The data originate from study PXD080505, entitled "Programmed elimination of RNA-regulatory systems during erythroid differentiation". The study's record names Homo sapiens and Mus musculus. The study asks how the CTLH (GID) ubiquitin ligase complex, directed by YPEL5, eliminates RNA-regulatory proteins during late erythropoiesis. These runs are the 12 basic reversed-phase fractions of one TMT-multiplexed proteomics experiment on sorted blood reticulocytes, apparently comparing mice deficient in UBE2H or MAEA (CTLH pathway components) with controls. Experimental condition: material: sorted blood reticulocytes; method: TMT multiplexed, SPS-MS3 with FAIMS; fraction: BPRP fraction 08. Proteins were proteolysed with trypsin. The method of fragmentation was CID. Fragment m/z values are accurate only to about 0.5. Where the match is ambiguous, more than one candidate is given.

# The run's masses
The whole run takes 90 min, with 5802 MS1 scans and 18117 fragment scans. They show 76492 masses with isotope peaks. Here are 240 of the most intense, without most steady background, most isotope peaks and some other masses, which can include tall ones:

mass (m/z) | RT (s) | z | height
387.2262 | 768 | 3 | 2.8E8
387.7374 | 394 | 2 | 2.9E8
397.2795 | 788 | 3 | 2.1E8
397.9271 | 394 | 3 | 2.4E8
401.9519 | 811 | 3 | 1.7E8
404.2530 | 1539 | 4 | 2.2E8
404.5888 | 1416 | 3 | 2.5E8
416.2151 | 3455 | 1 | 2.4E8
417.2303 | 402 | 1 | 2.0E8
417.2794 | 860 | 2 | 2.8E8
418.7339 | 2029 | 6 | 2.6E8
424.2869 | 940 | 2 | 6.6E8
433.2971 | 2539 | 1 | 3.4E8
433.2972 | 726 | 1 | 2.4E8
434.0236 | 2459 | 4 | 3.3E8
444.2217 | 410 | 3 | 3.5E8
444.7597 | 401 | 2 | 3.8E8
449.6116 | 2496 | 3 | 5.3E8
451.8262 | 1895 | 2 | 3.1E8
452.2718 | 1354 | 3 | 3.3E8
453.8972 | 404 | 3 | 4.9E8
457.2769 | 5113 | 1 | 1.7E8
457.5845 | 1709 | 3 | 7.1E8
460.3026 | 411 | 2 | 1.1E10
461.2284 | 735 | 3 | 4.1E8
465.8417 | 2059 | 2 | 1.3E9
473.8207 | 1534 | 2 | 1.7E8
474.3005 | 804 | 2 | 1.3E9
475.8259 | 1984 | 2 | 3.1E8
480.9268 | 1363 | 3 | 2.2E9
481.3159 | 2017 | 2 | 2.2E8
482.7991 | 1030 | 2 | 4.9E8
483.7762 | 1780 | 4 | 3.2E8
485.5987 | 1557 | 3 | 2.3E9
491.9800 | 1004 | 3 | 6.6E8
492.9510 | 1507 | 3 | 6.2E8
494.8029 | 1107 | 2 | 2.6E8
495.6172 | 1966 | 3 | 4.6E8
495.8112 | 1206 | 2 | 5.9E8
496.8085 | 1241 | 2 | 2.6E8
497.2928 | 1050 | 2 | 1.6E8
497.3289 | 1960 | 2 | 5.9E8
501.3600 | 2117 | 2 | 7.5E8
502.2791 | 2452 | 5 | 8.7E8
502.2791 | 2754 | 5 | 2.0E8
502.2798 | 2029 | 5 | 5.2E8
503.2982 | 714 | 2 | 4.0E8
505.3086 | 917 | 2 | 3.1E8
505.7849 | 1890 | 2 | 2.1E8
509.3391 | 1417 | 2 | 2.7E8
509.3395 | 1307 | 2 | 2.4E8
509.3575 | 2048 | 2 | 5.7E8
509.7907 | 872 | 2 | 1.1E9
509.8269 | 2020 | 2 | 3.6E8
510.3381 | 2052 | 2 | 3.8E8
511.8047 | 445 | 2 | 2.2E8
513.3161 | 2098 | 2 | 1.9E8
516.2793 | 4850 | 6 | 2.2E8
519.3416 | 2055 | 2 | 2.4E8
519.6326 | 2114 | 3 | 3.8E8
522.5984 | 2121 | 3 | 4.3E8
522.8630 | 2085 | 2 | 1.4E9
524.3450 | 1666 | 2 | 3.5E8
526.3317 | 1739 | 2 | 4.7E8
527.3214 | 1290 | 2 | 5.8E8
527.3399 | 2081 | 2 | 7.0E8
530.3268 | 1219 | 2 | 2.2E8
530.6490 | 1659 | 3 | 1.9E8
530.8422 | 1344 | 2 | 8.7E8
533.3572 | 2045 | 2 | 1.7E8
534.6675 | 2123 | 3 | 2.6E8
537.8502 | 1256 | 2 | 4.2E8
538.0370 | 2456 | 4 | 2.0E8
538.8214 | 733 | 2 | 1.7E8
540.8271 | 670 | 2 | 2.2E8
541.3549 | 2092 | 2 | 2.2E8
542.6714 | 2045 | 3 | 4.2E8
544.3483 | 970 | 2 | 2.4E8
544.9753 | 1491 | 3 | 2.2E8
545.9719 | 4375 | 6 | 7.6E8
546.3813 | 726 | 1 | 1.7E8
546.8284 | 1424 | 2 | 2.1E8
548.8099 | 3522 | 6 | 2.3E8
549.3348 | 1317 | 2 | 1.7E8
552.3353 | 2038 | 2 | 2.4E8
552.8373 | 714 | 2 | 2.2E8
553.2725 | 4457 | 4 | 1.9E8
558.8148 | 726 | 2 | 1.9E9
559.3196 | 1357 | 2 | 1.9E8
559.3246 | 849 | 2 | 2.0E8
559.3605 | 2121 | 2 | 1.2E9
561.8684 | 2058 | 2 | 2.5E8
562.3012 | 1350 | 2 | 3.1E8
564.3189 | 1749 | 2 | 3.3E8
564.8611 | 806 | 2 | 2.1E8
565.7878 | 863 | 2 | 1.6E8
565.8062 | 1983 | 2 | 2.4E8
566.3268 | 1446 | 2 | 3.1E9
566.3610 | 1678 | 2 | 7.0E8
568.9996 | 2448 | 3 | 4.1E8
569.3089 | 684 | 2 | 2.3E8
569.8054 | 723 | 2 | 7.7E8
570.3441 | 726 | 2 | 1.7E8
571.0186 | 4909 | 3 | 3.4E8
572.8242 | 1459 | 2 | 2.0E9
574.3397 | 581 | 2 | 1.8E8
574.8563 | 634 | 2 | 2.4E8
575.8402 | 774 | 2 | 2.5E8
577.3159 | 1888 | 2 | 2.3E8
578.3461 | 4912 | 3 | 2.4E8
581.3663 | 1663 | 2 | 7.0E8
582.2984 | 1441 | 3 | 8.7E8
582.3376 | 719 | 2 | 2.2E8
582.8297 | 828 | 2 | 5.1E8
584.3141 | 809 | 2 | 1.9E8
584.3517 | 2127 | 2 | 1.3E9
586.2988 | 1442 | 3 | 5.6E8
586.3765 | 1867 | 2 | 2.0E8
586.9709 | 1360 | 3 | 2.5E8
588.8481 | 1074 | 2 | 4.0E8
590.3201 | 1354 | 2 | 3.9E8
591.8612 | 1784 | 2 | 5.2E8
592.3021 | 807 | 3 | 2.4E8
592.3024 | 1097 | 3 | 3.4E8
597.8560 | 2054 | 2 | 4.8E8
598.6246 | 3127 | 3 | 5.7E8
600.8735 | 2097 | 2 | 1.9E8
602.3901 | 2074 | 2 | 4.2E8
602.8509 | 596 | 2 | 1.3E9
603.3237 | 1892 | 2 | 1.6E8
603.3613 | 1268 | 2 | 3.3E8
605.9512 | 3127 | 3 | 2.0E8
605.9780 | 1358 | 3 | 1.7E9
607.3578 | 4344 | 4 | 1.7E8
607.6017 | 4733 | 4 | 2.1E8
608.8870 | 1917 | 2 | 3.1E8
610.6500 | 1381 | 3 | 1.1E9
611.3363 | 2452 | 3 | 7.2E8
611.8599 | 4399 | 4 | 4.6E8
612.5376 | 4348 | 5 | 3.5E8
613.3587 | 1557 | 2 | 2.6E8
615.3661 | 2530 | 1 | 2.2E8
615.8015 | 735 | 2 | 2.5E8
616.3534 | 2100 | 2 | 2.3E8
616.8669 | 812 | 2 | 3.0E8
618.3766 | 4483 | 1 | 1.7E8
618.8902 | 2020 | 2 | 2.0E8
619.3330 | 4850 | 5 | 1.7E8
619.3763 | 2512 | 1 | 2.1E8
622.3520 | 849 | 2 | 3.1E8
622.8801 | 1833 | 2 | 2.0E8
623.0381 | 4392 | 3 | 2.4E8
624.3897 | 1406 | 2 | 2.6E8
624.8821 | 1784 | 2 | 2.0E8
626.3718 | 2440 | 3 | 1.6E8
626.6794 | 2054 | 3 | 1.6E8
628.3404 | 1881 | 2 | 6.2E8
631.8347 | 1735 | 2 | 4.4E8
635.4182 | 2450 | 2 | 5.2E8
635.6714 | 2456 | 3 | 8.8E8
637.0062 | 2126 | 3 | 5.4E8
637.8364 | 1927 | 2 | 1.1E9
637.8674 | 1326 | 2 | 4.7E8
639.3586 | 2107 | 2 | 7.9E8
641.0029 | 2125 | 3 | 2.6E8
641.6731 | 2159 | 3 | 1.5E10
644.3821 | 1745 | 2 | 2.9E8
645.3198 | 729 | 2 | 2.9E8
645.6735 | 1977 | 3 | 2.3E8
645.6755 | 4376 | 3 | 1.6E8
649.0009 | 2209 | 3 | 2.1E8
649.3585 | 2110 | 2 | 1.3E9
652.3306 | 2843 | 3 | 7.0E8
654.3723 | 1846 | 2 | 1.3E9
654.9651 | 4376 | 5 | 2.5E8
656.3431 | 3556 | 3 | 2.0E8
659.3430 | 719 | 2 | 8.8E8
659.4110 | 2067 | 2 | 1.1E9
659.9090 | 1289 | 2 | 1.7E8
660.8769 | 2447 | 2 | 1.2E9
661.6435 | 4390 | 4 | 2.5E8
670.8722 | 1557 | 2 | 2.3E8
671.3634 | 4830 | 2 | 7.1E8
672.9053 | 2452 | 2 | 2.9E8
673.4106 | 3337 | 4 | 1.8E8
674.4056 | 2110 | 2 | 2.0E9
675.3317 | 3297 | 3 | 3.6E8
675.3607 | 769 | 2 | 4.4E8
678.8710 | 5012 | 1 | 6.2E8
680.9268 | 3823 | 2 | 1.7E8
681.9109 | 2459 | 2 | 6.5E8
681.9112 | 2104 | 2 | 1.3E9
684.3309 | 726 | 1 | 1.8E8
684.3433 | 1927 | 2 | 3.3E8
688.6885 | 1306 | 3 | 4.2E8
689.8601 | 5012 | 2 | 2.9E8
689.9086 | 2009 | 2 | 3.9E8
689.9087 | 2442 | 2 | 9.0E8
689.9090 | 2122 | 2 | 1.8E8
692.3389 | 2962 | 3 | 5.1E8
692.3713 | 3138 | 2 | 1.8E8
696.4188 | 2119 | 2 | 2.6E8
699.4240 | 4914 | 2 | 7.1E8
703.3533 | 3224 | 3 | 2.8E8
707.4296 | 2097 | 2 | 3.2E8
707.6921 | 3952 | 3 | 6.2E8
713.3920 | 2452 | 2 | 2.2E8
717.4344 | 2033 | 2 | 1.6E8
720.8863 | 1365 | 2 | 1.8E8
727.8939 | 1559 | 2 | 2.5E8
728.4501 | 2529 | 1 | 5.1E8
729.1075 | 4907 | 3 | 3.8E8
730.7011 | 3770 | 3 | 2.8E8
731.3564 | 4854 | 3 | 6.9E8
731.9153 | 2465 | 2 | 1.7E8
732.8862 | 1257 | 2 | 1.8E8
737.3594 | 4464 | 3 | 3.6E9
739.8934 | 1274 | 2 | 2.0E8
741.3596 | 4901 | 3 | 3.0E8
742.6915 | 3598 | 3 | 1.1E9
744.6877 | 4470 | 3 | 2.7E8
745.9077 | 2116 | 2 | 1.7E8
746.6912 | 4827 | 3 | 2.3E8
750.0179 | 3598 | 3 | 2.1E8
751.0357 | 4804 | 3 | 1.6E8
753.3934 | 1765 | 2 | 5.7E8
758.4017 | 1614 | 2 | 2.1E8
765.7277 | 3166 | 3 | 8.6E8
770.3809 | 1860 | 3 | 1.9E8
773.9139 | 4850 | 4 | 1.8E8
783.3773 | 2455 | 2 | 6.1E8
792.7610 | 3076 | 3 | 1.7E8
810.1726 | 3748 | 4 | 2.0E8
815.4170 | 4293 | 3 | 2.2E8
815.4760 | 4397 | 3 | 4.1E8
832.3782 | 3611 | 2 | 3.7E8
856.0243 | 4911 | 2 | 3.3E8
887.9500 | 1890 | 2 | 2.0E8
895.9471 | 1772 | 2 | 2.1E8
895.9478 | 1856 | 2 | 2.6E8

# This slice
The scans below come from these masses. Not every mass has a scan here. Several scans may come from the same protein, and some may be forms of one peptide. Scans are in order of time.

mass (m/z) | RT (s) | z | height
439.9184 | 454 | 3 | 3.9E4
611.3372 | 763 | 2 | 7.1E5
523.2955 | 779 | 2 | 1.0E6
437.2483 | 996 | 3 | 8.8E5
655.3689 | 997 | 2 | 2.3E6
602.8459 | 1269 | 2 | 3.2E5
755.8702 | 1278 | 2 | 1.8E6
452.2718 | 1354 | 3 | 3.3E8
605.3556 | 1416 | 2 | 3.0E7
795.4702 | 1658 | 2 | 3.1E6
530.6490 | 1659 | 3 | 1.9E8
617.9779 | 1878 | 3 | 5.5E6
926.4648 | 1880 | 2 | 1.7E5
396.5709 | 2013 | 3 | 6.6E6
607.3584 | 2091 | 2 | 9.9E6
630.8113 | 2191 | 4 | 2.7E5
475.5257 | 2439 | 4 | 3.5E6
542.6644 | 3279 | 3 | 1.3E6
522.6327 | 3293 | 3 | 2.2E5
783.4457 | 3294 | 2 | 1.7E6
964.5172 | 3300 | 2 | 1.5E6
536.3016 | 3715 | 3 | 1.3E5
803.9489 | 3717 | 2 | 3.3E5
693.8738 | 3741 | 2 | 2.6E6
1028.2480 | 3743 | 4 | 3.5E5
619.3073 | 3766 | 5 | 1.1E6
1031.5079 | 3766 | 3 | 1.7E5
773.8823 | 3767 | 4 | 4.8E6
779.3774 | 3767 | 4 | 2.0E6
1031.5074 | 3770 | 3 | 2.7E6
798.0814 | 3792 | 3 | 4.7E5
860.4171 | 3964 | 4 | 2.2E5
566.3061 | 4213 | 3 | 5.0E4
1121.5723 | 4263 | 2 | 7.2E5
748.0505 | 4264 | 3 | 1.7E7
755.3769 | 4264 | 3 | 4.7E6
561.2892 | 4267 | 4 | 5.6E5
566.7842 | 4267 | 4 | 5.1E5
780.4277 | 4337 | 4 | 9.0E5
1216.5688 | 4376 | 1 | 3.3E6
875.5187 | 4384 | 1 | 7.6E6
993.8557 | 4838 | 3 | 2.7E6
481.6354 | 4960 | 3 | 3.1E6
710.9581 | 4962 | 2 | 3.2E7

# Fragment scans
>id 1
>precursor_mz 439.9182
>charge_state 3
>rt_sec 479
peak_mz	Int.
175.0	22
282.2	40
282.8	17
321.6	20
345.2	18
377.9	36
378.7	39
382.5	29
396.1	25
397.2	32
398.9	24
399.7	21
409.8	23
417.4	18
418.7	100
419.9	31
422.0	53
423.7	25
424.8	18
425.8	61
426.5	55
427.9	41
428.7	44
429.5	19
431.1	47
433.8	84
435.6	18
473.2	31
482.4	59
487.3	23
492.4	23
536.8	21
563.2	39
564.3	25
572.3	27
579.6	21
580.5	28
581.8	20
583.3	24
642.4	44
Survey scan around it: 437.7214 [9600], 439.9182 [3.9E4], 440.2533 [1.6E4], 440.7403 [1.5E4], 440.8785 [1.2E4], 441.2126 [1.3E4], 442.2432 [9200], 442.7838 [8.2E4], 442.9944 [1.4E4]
Rank 1: (tmt)-PVHIC(cam)HVAR, probability 0.99
Source protein: Multifunctional protein CAD (Cad, B2RQC6)
Fragment ions:
  175.0 y1
  345.2 y3
  482.4 y4
  642.4 y5
  321.6 y5++
  378.7 y6++
  426.5 b2
  282.2 b3++
  418.7 b5++
  536.8 b7++
  572.3 b8++
  409.8 b5-H2O++

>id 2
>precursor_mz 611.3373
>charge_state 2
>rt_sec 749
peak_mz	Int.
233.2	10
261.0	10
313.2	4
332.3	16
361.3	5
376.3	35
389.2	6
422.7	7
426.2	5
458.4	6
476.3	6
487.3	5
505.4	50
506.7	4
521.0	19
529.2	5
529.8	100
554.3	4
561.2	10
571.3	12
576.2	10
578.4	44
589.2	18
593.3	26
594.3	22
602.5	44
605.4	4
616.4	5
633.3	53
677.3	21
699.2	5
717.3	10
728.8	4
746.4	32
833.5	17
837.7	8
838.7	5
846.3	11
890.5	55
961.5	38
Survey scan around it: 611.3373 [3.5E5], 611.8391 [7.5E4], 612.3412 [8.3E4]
Rank 1: YPAGSLQEK(tmt), probability 0.99
Source protein: Protein 4.2 (Epb42, P49222)
Fragment ions:
  376.3 y1
  505.4 y2
  633.3 y3
  746.4 y4
  833.5 y5
  890.5 y6
  961.5 y7
  529.8 y8++
  261.0 b2
  332.3 b3
  389.2 b4
  476.3 b5
  589.2 b6
  717.3 b7
  846.3 b8
  487.3 y2-H2O
  616.4 y3-NH3
  571.3 b6-H2O
  699.2 b7-H2O
  561.2 a6
  602.5 p-H2O++

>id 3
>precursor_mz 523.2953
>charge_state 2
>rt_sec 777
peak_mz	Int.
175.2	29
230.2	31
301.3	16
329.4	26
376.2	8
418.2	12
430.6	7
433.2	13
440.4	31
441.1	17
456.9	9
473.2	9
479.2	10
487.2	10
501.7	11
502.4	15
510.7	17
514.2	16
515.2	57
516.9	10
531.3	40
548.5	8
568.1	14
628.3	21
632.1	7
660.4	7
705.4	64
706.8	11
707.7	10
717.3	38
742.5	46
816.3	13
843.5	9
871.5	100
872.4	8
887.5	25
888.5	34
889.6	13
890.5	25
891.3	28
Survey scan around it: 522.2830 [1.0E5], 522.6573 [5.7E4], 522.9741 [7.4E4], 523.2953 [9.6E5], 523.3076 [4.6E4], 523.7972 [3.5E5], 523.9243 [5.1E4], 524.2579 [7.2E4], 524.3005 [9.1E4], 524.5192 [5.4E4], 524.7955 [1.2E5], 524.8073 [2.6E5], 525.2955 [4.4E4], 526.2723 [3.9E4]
Rank 1: (tmt)-VGELNER, probability 0.99
Source protein: TBC1 domain family member 2B (Tbc1d2b, Q3U0J8)
Fragment ions:
  175.2 y1
  418.2 y3
  531.3 y4
  660.4 y5
  717.3 y6
  628.3 b4
  742.5 b5
  871.5 b6
  301.3 a1
  487.2 a3
  843.5 a6
  872.4 b6 M+1

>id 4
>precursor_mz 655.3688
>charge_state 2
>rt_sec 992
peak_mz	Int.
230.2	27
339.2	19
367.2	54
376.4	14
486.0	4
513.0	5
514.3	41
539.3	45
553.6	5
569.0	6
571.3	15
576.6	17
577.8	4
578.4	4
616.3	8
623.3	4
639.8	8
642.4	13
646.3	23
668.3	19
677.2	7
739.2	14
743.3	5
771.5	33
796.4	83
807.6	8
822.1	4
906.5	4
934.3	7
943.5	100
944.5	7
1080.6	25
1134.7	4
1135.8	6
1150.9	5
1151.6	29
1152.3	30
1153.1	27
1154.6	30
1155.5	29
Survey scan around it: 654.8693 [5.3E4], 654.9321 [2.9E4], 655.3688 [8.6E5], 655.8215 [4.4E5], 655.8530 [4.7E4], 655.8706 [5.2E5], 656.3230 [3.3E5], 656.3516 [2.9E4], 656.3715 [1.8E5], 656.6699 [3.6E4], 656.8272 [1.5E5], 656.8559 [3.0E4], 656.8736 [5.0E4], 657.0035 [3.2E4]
Rank 1: (tmt)-HFGAEYK(tmt), probability 0.99
Source protein: Thymidylate synthase (Tyms, P07607)
Fragment ions:
  376.4 y1
  539.3 y2
  668.3 y3
  796.4 y5
  943.5 y6
  367.2 b1
  514.3 b2
  571.3 b3
  642.4 b4
  771.5 b5
  934.3 b6
  339.2 a1
  743.3 a5
  906.5 a6
  646.3 p-H2O++
  944.5 y6 M+1

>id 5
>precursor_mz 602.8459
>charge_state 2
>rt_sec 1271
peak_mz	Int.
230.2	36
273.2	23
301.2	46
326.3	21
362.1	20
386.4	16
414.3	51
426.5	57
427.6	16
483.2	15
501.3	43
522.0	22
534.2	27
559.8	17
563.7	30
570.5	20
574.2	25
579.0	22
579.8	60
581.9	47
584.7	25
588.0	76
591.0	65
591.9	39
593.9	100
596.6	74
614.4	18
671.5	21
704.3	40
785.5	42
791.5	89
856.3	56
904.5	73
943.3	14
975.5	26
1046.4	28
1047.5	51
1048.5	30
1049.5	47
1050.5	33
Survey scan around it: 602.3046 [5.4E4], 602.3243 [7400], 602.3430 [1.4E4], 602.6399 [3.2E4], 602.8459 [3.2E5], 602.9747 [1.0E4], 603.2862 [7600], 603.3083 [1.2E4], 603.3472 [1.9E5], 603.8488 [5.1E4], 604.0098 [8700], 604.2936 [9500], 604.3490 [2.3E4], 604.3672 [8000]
Rank 1: (tmt)-AISLGGGASSR, probability 0.99
Source protein: 3-hydroxy-3-methylglutaryl-coenzyme A reductase (Hmgcr, Q01237)
Fragment ions:
  534.2 y6
  591.0 y7
  704.3 y8
  791.5 y9
  904.5 y10
  301.2 b1
  414.3 b2
  501.3 b3
  614.4 b4
  671.5 b5
  785.5 b7
  856.3 b8
  943.3 b9
  574.2 y7-NH3
  483.2 b3-H2O
  273.2 a1
  386.4 a2
  593.9 p-H2O++

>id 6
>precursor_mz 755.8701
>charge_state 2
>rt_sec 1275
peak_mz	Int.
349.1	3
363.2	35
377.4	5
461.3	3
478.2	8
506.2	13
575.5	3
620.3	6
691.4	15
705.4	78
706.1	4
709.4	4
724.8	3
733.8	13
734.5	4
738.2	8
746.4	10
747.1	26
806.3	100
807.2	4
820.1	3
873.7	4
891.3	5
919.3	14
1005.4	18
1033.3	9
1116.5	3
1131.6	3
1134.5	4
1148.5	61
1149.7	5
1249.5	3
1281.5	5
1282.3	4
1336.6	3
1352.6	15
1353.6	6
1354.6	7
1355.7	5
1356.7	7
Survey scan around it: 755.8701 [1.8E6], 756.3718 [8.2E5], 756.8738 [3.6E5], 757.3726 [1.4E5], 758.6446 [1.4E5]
Rank 1: (tmt)-FENADLNDTSR, probability 0.99
Source protein: BCAS3 microtubule associated cell migration factor (Bcas3, Q8CCN5)
Fragment ions:
  363.2 y3
  705.4 y6
  891.3 y8
  1005.4 y9
  1134.5 y10
  377.4 b1
  506.2 b2
  620.3 b3
  691.4 b4
  806.3 b5
  919.3 b6
  1033.3 b7
  1148.5 b8
  1249.5 b9
  1336.6 b10
  1116.5 y10-H2O
  1131.6 b8-NH3
  349.1 a1
  478.2 y4 or a2
  747.1 p-H2O++
  807.2 b5 M+1
  1149.7 b8 M+1

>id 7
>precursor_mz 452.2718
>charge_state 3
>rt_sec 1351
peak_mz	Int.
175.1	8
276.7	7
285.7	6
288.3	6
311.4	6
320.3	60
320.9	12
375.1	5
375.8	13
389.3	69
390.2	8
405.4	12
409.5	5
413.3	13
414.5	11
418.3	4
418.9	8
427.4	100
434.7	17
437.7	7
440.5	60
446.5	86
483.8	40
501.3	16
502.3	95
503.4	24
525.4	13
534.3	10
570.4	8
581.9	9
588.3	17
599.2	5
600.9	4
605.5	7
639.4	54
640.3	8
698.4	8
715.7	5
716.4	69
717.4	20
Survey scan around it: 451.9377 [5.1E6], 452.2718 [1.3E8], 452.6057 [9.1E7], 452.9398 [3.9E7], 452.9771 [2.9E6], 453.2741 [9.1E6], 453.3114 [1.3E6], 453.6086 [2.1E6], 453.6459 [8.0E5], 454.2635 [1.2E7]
Rank 1: (tmt)-AISSQHLTLR, probability 0.99
Source protein: Protein 4.2 (Epb42, P49222)
Fragment ions:
  175.1 y1
  288.3 y2
  389.3 y3
  502.3 y4
  639.4 y5
  320.3 y5++
  501.3 b3
  588.3 b4
  716.4 b5
  427.4 b6++
  483.8 b7++
  534.3 b8++
  570.4 b4-H2O
  698.4 b5-H2O
  418.3 b6-H2O++
  525.4 b8-H2O++
  581.9 b9-H2O++
  446.5 p-H2O+++
  390.2 y3 M+1
  503.4 y4 M+1
  640.3 y5 M+1
  717.4 b5 M+1

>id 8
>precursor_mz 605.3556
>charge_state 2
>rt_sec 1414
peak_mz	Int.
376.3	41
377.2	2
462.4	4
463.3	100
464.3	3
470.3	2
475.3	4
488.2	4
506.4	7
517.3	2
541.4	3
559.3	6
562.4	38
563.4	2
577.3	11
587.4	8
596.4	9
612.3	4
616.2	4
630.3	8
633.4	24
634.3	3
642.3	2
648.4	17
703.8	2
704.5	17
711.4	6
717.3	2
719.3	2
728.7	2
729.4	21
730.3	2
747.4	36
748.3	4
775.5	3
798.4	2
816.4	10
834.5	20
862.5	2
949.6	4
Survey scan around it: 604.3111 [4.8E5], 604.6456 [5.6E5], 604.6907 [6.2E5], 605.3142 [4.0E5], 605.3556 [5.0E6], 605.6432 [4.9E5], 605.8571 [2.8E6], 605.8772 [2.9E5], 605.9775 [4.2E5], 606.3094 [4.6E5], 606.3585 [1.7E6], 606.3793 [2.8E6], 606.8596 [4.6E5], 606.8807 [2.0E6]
Rank 1: FLSSAAAVSK(tmt), probability 0.99
Source protein: Multifunctional protein CAD (Cad, B2RQC6)
Fragment ions:
  376.3 y1
  463.3 y2
  562.4 y3
  633.4 y4
  704.5 y5
  775.5 y6
  949.6 y8
  475.3 y8++
  506.4 b5
  577.3 b6
  648.4 b7
  747.4 b8
  834.5 b9
  488.2 b5-H2O
  559.3 b6-H2O
  630.3 b7-H2O
  729.4 b8-H2O
  816.4 b9-H2O
  596.4 p-H2O++
  377.2 y1 M+1
  464.3 y2 M+1
  563.4 y3 M+1
  634.3 y4 M+1
  730.3 b8-H2O M+1
  748.3 b8 M+1

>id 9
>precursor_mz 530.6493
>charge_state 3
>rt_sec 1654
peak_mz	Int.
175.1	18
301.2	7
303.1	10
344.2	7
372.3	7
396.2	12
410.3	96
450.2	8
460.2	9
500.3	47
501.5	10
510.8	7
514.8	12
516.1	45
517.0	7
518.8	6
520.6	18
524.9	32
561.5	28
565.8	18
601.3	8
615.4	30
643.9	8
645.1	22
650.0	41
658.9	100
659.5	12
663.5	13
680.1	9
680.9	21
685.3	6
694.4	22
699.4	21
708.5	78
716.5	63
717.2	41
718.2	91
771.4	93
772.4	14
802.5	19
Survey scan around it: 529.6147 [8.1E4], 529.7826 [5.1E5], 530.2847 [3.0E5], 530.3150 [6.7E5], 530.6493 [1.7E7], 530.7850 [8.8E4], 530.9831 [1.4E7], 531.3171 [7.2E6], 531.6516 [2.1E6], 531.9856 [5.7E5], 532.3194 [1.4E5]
Rank 1: (tmt)-AAQYRPLTVSVR, probability 0.99
Source protein: Protein 4.2 (Epb42, P49222)
Fragment ions:
  175.1 y1
  460.2 y4
  561.5 y5
  771.4 y7
  301.2 b1
  372.3 b2
  500.3 b3
  663.5 b4
  410.3 b5++
  565.8 b8++
  615.4 b9++
  658.9 b10++
  708.5 b11++
  802.5 b5-NH3
  650.0 b10-H2O++
  699.4 b11-H2O++
  524.9 p-H2O+++
  772.4 y7 M+1

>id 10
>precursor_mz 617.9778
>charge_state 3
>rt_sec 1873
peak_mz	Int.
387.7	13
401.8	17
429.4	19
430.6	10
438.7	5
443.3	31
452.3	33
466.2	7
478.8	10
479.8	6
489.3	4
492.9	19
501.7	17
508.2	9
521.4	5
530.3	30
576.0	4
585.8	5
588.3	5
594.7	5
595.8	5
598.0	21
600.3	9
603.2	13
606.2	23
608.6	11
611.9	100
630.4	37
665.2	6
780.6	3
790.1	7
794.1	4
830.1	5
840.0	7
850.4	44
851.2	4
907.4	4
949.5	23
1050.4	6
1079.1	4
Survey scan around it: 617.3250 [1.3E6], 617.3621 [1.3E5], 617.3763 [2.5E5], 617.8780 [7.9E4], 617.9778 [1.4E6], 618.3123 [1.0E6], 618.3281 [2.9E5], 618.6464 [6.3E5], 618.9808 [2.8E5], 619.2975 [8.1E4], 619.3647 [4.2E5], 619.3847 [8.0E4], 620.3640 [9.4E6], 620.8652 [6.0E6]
Rank 1: (tmt)-QFC(cam)HTVGYPC(cam)VVR, probability 0.99
Source protein: Multifunctional protein CAD (Cad, B2RQC6)
Fragment ions:
  630.4 y5
  850.4 y7
  949.5 y8
  1050.4 y9
  665.2 b3
  401.8 b4++
  452.3 b5++
  501.7 b6++
  530.3 b7++
  790.1 b11++
  492.9 b6-H2O++ or y12-H2O+++
  603.2 b8-NH3++ or b8-H2O++
  851.2 y7 M+1

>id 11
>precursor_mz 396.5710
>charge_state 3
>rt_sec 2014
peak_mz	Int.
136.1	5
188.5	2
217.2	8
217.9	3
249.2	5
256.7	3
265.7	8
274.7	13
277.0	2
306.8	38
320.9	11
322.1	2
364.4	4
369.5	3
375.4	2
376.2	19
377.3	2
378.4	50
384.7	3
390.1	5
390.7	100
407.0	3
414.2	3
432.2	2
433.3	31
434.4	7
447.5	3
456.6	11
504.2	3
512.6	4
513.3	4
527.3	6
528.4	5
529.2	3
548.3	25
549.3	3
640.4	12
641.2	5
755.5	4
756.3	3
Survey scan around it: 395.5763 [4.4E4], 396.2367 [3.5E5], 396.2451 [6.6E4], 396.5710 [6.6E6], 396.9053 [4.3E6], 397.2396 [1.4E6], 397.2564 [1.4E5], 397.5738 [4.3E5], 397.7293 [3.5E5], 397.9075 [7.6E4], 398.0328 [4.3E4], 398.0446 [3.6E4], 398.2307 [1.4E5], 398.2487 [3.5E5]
Rank 1: YLHLLDGK(tmt), probability 0.99
Source protein: Leucine-rich repeat-containing protein 47 (Lrrc47, Q505F5)
Fragment ions:
  376.2 y1
  433.3 y2
  217.2 y2++
  548.3 y3
  274.7 y3++
  456.6 y6++
  414.2 b3
  527.3 b4
  640.4 b5
  320.9 b5++
  755.5 b6
  378.4 b6++
  407.0 b7++
  249.2 a2
  390.7 p-H2O+++
  377.3 y1 M+1
  434.4 y2 M+1
  549.3 y3 M+1
  641.2 b5 M+1

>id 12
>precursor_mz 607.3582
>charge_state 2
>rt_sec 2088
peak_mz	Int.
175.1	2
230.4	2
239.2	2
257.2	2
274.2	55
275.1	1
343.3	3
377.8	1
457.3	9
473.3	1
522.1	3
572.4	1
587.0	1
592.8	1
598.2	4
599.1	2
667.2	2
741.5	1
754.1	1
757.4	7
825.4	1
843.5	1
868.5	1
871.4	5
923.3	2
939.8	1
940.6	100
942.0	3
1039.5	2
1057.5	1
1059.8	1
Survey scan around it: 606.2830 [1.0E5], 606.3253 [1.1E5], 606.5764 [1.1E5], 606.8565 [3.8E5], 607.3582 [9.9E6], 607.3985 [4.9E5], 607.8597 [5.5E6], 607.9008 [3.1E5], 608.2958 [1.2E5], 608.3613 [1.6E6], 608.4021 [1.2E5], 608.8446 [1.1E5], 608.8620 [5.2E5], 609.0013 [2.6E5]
Rank 1: (tmt)-LNPLSADVR, probability 0.99
Source protein: Leucine-rich repeat-containing protein 20 (Lrrc20, Q8CI70)
Fragment ions:
  175.1 y1
  274.2 y2
  757.4 y7
  871.4 y8
  343.3 b1
  457.3 b2
  940.6 b7
  1039.5 b8
  598.2 p-H2O++

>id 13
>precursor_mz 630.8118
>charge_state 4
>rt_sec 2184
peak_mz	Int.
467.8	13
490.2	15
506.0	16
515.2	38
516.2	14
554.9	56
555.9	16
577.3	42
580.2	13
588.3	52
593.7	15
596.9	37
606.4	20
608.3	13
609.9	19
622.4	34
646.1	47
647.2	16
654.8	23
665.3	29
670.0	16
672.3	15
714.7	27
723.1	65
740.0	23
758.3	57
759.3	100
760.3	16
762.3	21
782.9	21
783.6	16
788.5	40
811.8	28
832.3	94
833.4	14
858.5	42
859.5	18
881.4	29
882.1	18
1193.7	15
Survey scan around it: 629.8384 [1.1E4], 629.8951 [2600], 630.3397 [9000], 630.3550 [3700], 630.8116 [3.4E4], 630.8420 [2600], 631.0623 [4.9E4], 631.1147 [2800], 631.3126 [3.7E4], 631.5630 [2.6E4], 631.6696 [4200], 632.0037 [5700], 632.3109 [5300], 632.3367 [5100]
Rank 1: (tmt)-GLDMLVFAHDHVGHGQSEGER, probability 0.99
Source protein: Monoglyceride lipase (Mgll, O35678)
Fragment ions:
  490.2 y4
  577.3 y5
  762.3 y7
  596.9 y11++
  654.8 y12++
  723.1 y13++
  758.3 y14++
  506.0 y14+++
  832.3 y15++
  554.9 y15+++
  881.4 y16++
  515.2 b3
  646.1 b4
  759.3 b5
  858.5 b6
  665.3 b10++
  811.8 b13++
  782.9 b12++ or b20+++
  516.2 b3 M+1
  647.2 b4 M+1
  760.3 b5 M+1
  859.5 b6 M+1

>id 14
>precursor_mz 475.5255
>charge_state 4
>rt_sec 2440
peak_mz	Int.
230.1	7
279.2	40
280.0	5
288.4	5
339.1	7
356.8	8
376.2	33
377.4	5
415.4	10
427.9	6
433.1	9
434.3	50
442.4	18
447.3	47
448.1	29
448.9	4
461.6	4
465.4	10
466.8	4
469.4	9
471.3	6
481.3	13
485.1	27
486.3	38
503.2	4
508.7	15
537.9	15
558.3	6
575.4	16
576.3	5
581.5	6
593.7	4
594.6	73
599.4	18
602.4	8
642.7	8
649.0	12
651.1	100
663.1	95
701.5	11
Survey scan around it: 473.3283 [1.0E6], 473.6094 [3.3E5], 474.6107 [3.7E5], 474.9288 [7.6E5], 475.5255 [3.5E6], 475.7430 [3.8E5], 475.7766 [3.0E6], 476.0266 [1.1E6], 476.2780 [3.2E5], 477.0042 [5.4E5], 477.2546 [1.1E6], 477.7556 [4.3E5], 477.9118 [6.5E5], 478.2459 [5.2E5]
Rank 1: (tmt)-GQALPQDLLHQAK(tmt) with a sodium ion in place of a proton (+21.982 Da); the site is not settled, probability 0.90
Source protein: Multifunctional protein CAD (Cad, B2RQC6)
Fragment ions:
  376.2 y1
  447.3 y2
  575.4 y3
  356.8 y4++
  602.4 y8++
  651.1 y9++
  434.3 y9+++
  415.4 b2
  486.3 b3
  599.4 b4
  481.3 b7++
  537.9 b8++
  594.6 b9++
  663.1 b10++
  558.3 y3-NH3
  377.4 y1 M+1
  576.3 y3 M+1

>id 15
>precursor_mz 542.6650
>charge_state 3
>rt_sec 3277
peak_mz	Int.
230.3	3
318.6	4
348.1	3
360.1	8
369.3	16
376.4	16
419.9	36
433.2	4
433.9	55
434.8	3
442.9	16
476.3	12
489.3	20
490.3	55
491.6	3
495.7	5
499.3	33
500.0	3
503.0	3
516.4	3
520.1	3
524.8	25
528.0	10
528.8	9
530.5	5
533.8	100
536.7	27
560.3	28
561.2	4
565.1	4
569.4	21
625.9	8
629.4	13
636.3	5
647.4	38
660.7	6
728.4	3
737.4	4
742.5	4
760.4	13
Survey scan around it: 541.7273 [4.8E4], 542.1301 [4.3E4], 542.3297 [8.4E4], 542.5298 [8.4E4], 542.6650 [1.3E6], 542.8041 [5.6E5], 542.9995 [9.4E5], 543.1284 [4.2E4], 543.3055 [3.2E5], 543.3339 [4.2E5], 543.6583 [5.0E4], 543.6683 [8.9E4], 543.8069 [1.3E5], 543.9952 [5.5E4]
Rank 1: (tmt)-APTHT(-h2o)FLSALK(tmt), probability 0.80
Source protein: Protein 4.2 (Epb42, P49222), if the peptide is right
Fragment ions:
  376.4 y1
  489.3 y2
  560.3 y3
  647.4 y4
  760.4 y5
  495.7 y7++
  442.9 y10+++
  499.3 b3
  636.3 b4
  360.1 b5++
  433.9 b6++
  490.3 b7++
  533.8 b8++
  569.4 b9++
  625.9 b10++
  629.4 y4-H2O
  742.5 y5-H2O
  524.8 b8-H2O++
  536.7 p-H2O+++
  561.2 y3 M+1

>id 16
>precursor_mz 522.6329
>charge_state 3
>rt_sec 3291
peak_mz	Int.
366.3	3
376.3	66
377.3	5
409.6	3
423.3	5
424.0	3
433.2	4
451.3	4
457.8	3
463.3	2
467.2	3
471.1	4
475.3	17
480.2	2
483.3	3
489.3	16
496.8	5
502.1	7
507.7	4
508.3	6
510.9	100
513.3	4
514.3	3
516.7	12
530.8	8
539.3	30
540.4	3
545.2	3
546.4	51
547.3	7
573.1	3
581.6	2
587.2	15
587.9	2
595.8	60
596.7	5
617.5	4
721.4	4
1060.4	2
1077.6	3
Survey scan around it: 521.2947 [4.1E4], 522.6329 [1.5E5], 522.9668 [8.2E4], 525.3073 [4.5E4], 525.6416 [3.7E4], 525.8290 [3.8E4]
Rank 1: (tmt)-SWFANNAGLK(tmt), probability 0.99
Source protein: BCAS3 microtubule associated cell migration factor (Bcas3, Q8CCN5)
Fragment ions:
  376.3 y1
  489.3 y2
  546.4 y3
  617.5 y4
  366.3 y5++
  423.3 y6++
  721.4 b4
  510.9 b7++
  1077.6 b8
  539.3 b8++
  595.8 b9++
  1060.4 b8-NH3
  475.3 b6++ or a2
  587.2 b9-H2O++ or b9-NH3++
  516.7 p-H2O+++
  377.3 y1 M+1
  547.3 y3 M+1

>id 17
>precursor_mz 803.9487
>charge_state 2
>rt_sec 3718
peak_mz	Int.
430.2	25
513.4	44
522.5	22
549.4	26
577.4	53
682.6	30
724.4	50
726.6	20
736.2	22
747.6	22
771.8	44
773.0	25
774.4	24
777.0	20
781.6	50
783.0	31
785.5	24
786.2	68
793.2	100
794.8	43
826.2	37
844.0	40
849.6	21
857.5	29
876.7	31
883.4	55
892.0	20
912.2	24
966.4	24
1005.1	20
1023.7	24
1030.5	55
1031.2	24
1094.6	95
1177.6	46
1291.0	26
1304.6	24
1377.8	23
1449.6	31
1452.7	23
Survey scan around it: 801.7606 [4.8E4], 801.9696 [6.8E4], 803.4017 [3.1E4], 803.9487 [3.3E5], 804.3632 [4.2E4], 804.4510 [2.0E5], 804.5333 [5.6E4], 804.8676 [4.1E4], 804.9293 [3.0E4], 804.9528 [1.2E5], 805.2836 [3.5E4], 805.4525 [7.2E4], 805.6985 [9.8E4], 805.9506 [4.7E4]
Rank 1: (tmt)-SLFFGGQGAPLQR, probability 0.99
Source protein: tRNA endonuclease ANKZF1 (Ankzf1, Q80UU1)
Fragment ions:
  513.4 y4
  826.2 y8
  883.4 y9
  1030.5 y10
  1177.6 y11
  430.2 b2
  577.4 b3
  724.4 b4
  781.6 b5
  966.4 b7
  1023.7 b8
  1094.6 b9
  1304.6 b11
  549.4 a3
  794.8 p-H2O++

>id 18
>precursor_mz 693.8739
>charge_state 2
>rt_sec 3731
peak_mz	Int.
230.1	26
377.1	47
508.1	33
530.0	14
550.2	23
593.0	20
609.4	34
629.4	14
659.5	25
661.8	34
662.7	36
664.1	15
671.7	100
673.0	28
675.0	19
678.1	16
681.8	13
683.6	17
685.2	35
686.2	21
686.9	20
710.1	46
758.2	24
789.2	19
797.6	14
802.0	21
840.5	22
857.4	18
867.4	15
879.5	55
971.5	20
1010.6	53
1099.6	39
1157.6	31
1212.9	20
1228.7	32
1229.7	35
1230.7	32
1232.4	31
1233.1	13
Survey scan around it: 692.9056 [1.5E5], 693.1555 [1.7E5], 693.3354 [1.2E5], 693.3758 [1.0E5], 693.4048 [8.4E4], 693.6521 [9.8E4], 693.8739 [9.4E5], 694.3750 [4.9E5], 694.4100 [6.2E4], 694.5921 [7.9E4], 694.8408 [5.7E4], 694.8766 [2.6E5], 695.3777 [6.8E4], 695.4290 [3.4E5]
Rank 1: (tmt)-FMTTFNQLR, probability 0.99
Source protein: Leucine-rich repeat-containing protein 20 (Lrrc20, Q8CI70)
Fragment ions:
  879.5 y7
  1010.6 y8
  377.1 b1
  508.1 b2
  609.4 b3
  710.1 b4
  857.4 b5
  971.5 b6
  1099.6 b7
  1212.9 b8
  685.2 p-H2O++

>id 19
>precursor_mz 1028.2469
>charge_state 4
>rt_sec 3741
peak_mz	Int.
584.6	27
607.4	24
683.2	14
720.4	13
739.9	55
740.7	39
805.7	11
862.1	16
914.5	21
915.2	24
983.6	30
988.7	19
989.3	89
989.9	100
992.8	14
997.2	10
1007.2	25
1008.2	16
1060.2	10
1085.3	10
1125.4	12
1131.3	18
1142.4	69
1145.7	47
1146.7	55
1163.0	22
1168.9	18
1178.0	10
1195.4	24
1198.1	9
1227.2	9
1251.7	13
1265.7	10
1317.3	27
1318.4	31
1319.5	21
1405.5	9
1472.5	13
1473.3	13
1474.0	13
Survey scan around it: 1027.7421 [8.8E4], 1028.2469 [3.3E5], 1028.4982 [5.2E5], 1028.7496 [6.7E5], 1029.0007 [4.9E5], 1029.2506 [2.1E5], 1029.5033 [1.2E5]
Rank 1: (tmt)-STSENK(tmt)EEDMLSGTEADAGC(cam)GLSDPNLTLSSGK(tmt) + a sodium ion in place of a proton (+21.982 Da) (site open), probability 0.40
Source protein: Leucine-rich repeat-containing protein 47 (Lrrc47, Q505F5), if the peptide is right
Fragment ions:
  607.4 y4
  720.4 y5
  1145.7 y9
  914.5 y16++
  739.9 b9++
  805.7 b10++
  862.1 b11++
  1142.4 b17++
  1178.0 b18++
  1265.7 y10-NH3 or y32+++

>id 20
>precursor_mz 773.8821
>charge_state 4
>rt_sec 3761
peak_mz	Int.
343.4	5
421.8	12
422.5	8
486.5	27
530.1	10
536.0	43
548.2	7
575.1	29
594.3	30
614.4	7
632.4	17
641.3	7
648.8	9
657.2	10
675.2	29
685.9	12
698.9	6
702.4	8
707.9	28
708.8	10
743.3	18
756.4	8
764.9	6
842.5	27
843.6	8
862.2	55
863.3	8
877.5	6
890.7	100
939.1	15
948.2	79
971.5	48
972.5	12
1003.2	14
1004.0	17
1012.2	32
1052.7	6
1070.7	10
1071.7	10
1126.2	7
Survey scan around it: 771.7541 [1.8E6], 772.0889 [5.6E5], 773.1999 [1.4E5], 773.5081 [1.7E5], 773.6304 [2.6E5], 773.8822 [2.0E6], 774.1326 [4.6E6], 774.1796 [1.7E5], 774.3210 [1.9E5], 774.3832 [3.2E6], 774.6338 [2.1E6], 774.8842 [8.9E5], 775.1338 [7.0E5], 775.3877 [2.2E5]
Rank 1: (tmt)-ALAEEVEVQDGPNDDGEMFMRPGK(tmt), probability 0.99
Source protein: Cytochrome c1, heme protein, mitochondrial (Cyc1, Q9D0M3)
Fragment ions:
  530.1 y3
  548.2 y7++
  641.3 y9++
  698.9 y10++
  756.4 y11++
  862.2 y13++
  575.1 y13+++
  890.7 y14++
  594.3 y14+++
  948.2 y15++
  1012.2 y16++
  675.2 y16+++
  1126.2 y18++
  614.4 b4
  743.3 b5
  842.5 b6
  421.8 b6++
  971.5 b7
  486.5 b7++
  1070.7 b8
  536.0 b8++
  685.9 b11++
  939.1 y15-H2O++
  1003.2 y16-H2O++
  843.6 b6 M+1
  972.5 b7 M+1

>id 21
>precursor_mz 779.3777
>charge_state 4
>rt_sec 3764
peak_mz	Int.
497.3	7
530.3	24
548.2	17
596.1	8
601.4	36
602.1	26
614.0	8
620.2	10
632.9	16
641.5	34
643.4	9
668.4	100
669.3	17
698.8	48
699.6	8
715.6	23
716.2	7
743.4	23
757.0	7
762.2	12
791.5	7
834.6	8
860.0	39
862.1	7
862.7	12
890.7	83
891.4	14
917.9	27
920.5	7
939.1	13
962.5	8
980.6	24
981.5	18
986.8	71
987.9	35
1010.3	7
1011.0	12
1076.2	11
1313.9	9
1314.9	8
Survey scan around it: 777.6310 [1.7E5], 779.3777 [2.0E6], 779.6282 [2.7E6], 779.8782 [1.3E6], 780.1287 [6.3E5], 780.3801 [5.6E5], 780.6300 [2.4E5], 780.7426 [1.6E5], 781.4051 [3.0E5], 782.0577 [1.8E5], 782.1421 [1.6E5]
Rank 1: no confident match

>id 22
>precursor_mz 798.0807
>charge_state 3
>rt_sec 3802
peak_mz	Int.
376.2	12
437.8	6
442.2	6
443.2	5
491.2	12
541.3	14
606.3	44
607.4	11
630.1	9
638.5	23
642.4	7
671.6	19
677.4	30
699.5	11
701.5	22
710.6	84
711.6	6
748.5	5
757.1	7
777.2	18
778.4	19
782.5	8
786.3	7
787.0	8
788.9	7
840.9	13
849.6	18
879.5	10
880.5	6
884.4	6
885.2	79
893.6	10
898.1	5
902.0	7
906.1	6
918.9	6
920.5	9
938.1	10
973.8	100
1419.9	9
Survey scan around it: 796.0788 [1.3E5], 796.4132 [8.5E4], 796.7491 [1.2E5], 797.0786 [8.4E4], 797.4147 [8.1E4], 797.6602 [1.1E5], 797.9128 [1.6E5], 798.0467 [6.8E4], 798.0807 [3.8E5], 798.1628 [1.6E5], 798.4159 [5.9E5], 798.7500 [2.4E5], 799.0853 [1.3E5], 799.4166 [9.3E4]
Rank 1: (tmt)-DVADFPVPTQDVTTADDK(tmt), probability 0.99
Source protein: RalBP1-associated Eps domain-containing protein 2 (Reps2, Q80XA6)
Fragment ions:
  376.2 y1
  491.2 y2
  606.3 y3
  677.4 y4
  778.4 y5
  879.5 y6
  710.6 y11++
  630.1 b4
  777.2 b5
  437.8 b6++
  973.8 b7
  701.5 y11-H2O++
  748.5 b12-H2O++
  849.6 b14-H2O++
  885.2 b15-H2O++
  607.4 y3 M+1
  880.5 y6 M+1

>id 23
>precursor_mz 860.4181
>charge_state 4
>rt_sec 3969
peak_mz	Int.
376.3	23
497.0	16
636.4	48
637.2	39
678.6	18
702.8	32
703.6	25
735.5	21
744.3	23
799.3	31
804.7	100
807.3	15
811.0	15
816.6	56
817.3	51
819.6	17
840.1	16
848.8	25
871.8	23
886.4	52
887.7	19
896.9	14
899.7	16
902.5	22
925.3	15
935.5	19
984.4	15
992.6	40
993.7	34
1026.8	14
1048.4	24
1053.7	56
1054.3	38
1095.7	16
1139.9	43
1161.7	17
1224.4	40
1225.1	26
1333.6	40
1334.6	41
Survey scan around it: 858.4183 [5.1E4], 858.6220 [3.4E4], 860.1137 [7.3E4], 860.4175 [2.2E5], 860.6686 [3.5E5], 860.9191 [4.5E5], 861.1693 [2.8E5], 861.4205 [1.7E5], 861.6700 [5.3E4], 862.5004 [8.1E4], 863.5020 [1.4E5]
Rank 1: not identified

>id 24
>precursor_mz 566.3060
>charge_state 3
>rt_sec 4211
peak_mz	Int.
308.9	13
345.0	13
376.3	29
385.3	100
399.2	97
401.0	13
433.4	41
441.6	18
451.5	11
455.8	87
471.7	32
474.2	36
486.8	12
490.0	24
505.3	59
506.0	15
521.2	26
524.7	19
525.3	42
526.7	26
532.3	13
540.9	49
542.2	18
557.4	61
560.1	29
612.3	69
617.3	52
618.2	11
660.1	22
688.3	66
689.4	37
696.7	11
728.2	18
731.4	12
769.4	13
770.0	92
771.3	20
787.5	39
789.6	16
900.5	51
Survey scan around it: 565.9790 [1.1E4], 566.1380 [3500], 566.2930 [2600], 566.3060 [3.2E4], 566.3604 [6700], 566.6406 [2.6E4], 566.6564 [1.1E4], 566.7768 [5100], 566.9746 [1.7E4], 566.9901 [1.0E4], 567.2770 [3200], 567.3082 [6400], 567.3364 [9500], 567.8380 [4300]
Rank 1: (tmt)-DEWHLVAPMLTR, probability 0.99
Source protein: Kelch-like ECH-associated protein 1 (Keap1, Q9Z2X8)
Fragment ions:
  617.3 y5
  688.3 y6
  787.5 y7
  900.5 y8
  612.3 y10++
  474.2 b2
  399.2 b4++
  455.8 b5++
  505.3 b6++
  540.9 b7++
  769.4 a4 or y7-H2O
  618.2 y5 M+1
  689.4 y6 M+1

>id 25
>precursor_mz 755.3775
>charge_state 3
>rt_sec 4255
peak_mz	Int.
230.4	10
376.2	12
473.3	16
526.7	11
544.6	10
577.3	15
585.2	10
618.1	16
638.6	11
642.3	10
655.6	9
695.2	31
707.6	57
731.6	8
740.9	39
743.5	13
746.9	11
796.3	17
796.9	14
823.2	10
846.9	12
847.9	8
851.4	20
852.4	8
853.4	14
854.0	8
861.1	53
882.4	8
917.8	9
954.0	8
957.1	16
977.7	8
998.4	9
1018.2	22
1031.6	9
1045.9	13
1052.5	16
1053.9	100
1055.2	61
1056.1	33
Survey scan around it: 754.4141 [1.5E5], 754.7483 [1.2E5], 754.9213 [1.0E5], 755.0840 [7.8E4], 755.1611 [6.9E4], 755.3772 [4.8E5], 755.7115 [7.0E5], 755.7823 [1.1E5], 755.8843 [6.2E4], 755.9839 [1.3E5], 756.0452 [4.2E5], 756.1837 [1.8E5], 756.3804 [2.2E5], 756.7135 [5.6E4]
Rank 1: (tmt)-AEEYEFLTPMEEAPK(tmt) and a sodium ion in place of a proton (+21.982 Da), position not fixed by the fragments, probability 0.90
Source protein: Rho GDP-dissociation inhibitor 1 (Arhgdia, Q99PT1)
Fragment ions:
  376.2 y1
  473.3 y2
  544.6 y3
  1052.5 y7
  526.7 y7++
  577.3 y8++
  707.6 y10++
  853.4 y12++
  917.8 y13++
  851.4 b5
  998.4 b6
  655.6 b9++
  796.3 b11++
  861.1 b12++
  852.4 b5 M+1

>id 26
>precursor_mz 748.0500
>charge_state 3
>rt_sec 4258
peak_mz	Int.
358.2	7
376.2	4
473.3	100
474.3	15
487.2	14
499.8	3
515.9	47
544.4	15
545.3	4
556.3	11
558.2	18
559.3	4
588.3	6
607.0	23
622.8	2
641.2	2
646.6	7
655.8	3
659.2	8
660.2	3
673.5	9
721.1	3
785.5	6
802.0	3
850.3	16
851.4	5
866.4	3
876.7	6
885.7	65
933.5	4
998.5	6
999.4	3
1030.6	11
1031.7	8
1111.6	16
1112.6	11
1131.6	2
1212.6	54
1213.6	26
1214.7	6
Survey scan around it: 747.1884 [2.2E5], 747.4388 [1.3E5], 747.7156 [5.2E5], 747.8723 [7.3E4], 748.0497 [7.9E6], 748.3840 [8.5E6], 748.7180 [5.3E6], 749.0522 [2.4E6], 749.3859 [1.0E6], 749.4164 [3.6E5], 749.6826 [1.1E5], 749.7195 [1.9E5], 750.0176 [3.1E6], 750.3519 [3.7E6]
Relative to scan 25, the neutral mass is about 21.98 Da lighter. Recurring here: that scan's b6, y1, y2 and y3. Moved by the same mass, divided by the ion's charge: scan 25's b12++ to 850.3, y7 to 1030.6, y7++ to 515.9.
Rank 1: (tmt)-AEEYEFLTPMEEAPK(tmt), probability 0.99
Source protein: Rho GDP-dissociation inhibitor 1 (Arhgdia, Q99PT1)
Fragment ions:
  376.2 y1
  473.3 y2
  544.4 y3
  673.5 y4
  933.5 y6
  1030.6 y7
  515.9 y7++
  1131.6 y8
  622.8 y9++
  559.3 b3
  998.5 b6
  1111.6 b7
  556.3 b7++
  1212.6 b8
  607.0 b8++
  850.3 b12++
  885.7 b13++
  474.3 y2 M+1
  545.3 y3 M+1
  999.4 b6 M+1
  1031.7 y7 M+1
  1112.6 b7 M+1
  1213.6 b8 M+1

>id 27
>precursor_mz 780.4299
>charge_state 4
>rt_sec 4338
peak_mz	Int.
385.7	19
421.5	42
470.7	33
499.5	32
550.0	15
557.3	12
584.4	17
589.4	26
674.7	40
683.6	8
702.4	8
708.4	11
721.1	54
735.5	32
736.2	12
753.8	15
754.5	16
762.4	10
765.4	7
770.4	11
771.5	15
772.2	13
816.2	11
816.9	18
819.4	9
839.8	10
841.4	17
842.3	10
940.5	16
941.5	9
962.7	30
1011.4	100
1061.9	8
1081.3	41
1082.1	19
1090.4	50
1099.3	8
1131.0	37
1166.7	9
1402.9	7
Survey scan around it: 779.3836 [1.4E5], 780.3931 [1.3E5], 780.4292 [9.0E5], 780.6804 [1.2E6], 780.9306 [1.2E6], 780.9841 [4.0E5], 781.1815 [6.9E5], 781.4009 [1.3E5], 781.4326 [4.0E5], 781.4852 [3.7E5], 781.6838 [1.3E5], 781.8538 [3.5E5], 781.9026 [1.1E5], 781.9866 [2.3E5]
Rank 1: (tmt)-ALAVWAVGTPGGPQDTRPGLTAQVVSAGGR, probability 0.90
Source protein: tRNA (34-2'-O)-methyltransferase regulator WDR6 (Wdr6, Q99ME2)
Fragment ions:
  735.5 y15++
  962.7 y20++
  1011.4 y21++
  674.7 y21+++
  1061.9 y22++
  708.4 y22+++
  1090.4 y23++
  584.4 b4
  770.4 b5
  385.7 b5++
  841.4 b6
  421.5 b6++
  940.5 b7
  470.7 b7++
  499.5 b8++
  842.3 b6 M+1
  941.5 b7 M+1

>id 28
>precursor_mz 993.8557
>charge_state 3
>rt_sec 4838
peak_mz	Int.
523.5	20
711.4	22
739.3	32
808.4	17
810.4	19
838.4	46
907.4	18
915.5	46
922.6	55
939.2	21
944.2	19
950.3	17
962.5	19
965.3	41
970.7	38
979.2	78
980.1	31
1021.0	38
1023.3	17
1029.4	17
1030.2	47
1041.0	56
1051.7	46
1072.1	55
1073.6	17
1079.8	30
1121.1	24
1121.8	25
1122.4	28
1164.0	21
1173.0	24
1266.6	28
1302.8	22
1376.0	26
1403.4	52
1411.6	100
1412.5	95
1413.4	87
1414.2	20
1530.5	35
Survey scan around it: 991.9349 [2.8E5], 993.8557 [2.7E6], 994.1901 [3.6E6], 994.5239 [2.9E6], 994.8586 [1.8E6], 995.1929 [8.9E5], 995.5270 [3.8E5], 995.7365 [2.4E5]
Rank 1: (tmt)-GYC(cam)EVTTPTLVQTQVEGGATLFK(tmt), carrying a sodium ion in place of a proton (+21.982 Da) at an undetermined site, probability 0.40
Source protein: Asparagine--tRNA ligase, cytoplasmic (Nars1, Q8BP47), if the peptide is right
Fragment ions:
  523.5 y2
  808.4 y5
  922.6 y7
  1073.6 y8
  970.7 y16++
  1021.0 y17++
  1072.1 y18++
  1121.1 y19++
  739.3 b4
  838.4 b5
  1029.4 b16++
  1122.4 b19++
  1302.8 b22++
  711.4 a4
  810.4 a5
  1173.0 b20++ or y9

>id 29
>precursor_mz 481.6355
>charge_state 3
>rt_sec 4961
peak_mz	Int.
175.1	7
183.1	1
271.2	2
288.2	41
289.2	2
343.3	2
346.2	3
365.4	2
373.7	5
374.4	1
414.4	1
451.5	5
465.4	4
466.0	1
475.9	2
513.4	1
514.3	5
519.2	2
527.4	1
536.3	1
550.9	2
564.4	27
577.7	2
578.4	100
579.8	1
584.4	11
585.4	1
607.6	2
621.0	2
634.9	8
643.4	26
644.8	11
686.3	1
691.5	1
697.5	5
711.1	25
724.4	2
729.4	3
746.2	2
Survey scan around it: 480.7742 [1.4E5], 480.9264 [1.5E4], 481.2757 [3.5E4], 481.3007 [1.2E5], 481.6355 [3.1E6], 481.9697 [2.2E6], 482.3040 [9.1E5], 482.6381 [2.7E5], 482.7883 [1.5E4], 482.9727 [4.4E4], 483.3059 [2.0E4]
Rank 1: (tmt)-LALGIPLPELR + a sodium ion in place of a proton (+21.982 Da) (site open), probability 0.90
Source protein: Multifunctional protein CAD (Cad, B2RQC6) (or a close relative)
Fragment ions:
  175.1 y1
  288.2 y2
  373.7 y6++
  550.9 y10++
  584.4 b4
  697.5 b5
  578.4 b9++
  634.9 b10++
  271.2 y2-NH3
  729.4 y6-NH3
  585.4 b4 M+1

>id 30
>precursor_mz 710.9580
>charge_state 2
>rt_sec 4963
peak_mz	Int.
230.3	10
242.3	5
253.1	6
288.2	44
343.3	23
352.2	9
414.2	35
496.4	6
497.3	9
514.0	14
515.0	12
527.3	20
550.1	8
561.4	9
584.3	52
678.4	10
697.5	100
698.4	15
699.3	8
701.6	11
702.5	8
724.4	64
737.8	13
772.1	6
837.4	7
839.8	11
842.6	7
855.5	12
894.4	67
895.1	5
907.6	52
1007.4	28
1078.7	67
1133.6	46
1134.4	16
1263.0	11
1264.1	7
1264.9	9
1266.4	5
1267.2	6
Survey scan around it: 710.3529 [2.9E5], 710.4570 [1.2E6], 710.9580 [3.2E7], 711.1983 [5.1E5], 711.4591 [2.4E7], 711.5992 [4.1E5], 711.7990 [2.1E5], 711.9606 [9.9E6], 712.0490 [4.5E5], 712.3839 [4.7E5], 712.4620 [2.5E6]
Compared with scan 29, the neutral mass is about 21.98 Da lighter. Shared peaks include that scan's b4, b5 and y2.
Rank 1: (tmt)-LALGIPLPELR, probability 0.90; or (tmt)-IALGLPIPEIR, probability 0.10
Source protein: Multifunctional protein CAD (Cad, B2RQC6) (or a close relative)
Fragment ions, taking the likeliest candidate:
  288.2 y2
  514.0 y4
  724.4 y6
  837.4 y7
  894.4 y8
  1007.4 y9
  1078.7 y10
  343.3 b1
  414.2 b2
  527.3 b3
  584.3 b4
  697.5 b5
  907.6 b7
  1133.6 b9
  496.4 y4-H2O
  497.3 y4-NH3
  701.6 p-H2O++
  698.4 b5 M+1

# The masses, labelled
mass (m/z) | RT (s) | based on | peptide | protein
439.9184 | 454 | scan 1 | (tmt)-PVHIC(cam)HVAR | Cad
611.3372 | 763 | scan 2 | YPAGSLQEK(tmt) | Epb42
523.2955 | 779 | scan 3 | (tmt)-VGELNER | Tbc1d2b
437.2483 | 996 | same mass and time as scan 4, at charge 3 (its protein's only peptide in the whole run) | (tmt)-HFGAEYK(tmt) | Tyms (rests on one peptide)
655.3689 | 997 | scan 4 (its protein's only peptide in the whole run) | (tmt)-HFGAEYK(tmt) | Tyms (rests on one peptide)
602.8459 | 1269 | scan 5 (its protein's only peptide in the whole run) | (tmt)-AISLGGGASSR | Hmgcr (rests on one peptide)
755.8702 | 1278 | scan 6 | (tmt)-FENADLNDTSR | Bcas3
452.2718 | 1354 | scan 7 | (tmt)-AISSQHLTLR | Epb42
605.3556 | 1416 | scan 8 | FLSSAAAVSK(tmt) | Cad
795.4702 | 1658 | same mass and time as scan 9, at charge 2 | (tmt)-AAQYRPLTVSVR | Epb42
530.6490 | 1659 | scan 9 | (tmt)-AAQYRPLTVSVR | Epb42
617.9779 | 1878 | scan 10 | (tmt)-QFC(cam)HTVGYPC(cam)VVR | Cad
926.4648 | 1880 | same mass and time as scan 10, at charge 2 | (tmt)-QFC(cam)HTVGYPC(cam)VVR | Cad
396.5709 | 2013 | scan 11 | YLHLLDGK(tmt) | Lrrc47
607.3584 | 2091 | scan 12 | (tmt)-LNPLSADVR | Lrrc20
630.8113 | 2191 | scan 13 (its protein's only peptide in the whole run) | (tmt)-GLDMLVFAHDHVGHGQSEGER | Mgll (rests on one peptide)
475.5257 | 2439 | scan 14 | (tmt)-GQALPQDLLHQAK(tmt), carrying a sodium ion in place of a proton (+21.982 Da) at an undetermined site | Cad
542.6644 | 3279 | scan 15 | (tmt)-APTHT(-h2o)FLSALK(tmt) (uncertain) | Epb42, if the peptide is right
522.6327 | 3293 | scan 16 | (tmt)-SWFANNAGLK(tmt) | Bcas3
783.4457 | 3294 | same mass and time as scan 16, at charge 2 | (tmt)-SWFANNAGLK(tmt) | Bcas3
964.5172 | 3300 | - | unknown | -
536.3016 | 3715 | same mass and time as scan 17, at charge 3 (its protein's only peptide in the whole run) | (tmt)-SLFFGGQGAPLQR | Ankzf1 (rests on one peptide)
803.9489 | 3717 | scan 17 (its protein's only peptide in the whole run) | (tmt)-SLFFGGQGAPLQR | Ankzf1 (rests on one peptide)
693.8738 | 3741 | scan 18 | (tmt)-FMTTFNQLR | Lrrc20
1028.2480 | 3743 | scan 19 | (tmt)-STSENK(tmt)EEDMLSGTEADAGC(cam)GLSDPNLTLSSGK(tmt) with a sodium ion in place of a proton (+21.982 Da) (unlocalised) (only a guess) | Lrrc47, if the peptide is right
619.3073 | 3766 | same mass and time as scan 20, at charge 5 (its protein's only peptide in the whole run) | (tmt)-ALAEEVEVQDGPNDDGEMFMRPGK(tmt) | Cyc1 (rests on one peptide)
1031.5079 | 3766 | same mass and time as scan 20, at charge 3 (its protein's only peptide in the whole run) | (tmt)-ALAEEVEVQDGPNDDGEMFMRPGK(tmt) | Cyc1 (rests on one peptide)
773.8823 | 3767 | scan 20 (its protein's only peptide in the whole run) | (tmt)-ALAEEVEVQDGPNDDGEMFMRPGK(tmt) | Cyc1 (rests on one peptide)
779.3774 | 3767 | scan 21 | unknown | -
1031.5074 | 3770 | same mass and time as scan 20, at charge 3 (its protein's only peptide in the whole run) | (tmt)-ALAEEVEVQDGPNDDGEMFMRPGK(tmt) | Cyc1 (rests on one peptide)
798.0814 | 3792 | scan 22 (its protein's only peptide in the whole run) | (tmt)-DVADFPVPTQDVTTADDK(tmt) | Reps2 (rests on one peptide)
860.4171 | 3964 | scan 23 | unknown | -
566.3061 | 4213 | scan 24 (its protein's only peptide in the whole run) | (tmt)-DEWHLVAPMLTR | Keap1 (rests on one peptide)
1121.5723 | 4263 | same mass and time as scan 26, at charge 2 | (tmt)-AEEYEFLTPMEEAPK(tmt) | Arhgdia
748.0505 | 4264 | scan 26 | (tmt)-AEEYEFLTPMEEAPK(tmt) | Arhgdia
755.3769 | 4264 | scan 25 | (tmt)-AEEYEFLTPMEEAPK(tmt) and a sodium ion in place of a proton (+21.982 Da), position not fixed by the fragments | Arhgdia
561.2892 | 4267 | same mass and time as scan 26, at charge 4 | (tmt)-AEEYEFLTPMEEAPK(tmt) | Arhgdia
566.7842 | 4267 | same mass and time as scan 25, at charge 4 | (tmt)-AEEYEFLTPMEEAPK(tmt) + a sodium ion in place of a proton (+21.982 Da) (site open) | Arhgdia
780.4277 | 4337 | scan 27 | (tmt)-ALAVWAVGTPGGPQDTRPGLTAQVVSAGGR | Wdr6
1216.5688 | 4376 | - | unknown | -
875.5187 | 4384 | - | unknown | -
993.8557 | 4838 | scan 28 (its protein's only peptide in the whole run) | (tmt)-GYC(cam)EVTTPTLVQTQVEGGATLFK(tmt) plus a sodium ion in place of a proton (+21.982 Da), site not determined (only a guess) | Nars1, if the peptide is right (rests on one peptide)
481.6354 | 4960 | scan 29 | (tmt)-LALGIPLPELR with a sodium ion in place of a proton (+21.982 Da); the site is not settled | Cad (or a close relative)
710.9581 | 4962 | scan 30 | (tmt)-LALGIPLPELR | Cad (or a close relative)

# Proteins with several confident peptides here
- Scans 1, 8, 10, 14, 29 and 30: 5 peptides of Multifunctional protein CAD (Cad, B2RQC6). These scans cover residues 709-719, 855-867, 1076-1088, 1110-1119 and 1609-1617 of its 2225 residues. 1 of the peptides could also come from a close relative.
- Scans 2, 7 and 9: 3 peptides of Protein 4.2 (Epb42, P49222). These scans cover residues 25-34, 437-445 and 598-609 of its 691 residues. Scan 15 may belong here too.
- Scans 6 and 16: 2 peptides of BCAS3 microtubule associated cell migration factor (Bcas3, Q8CCN5). These scans cover residues 65-75 and 590-599 of its 928 residues.
- Scans 12 and 18: 2 peptides of Leucine-rich repeat-containing protein 20 (Lrrc20, Q8CI70). These scans cover residues 69-77 and 153-161 of its 184 residues.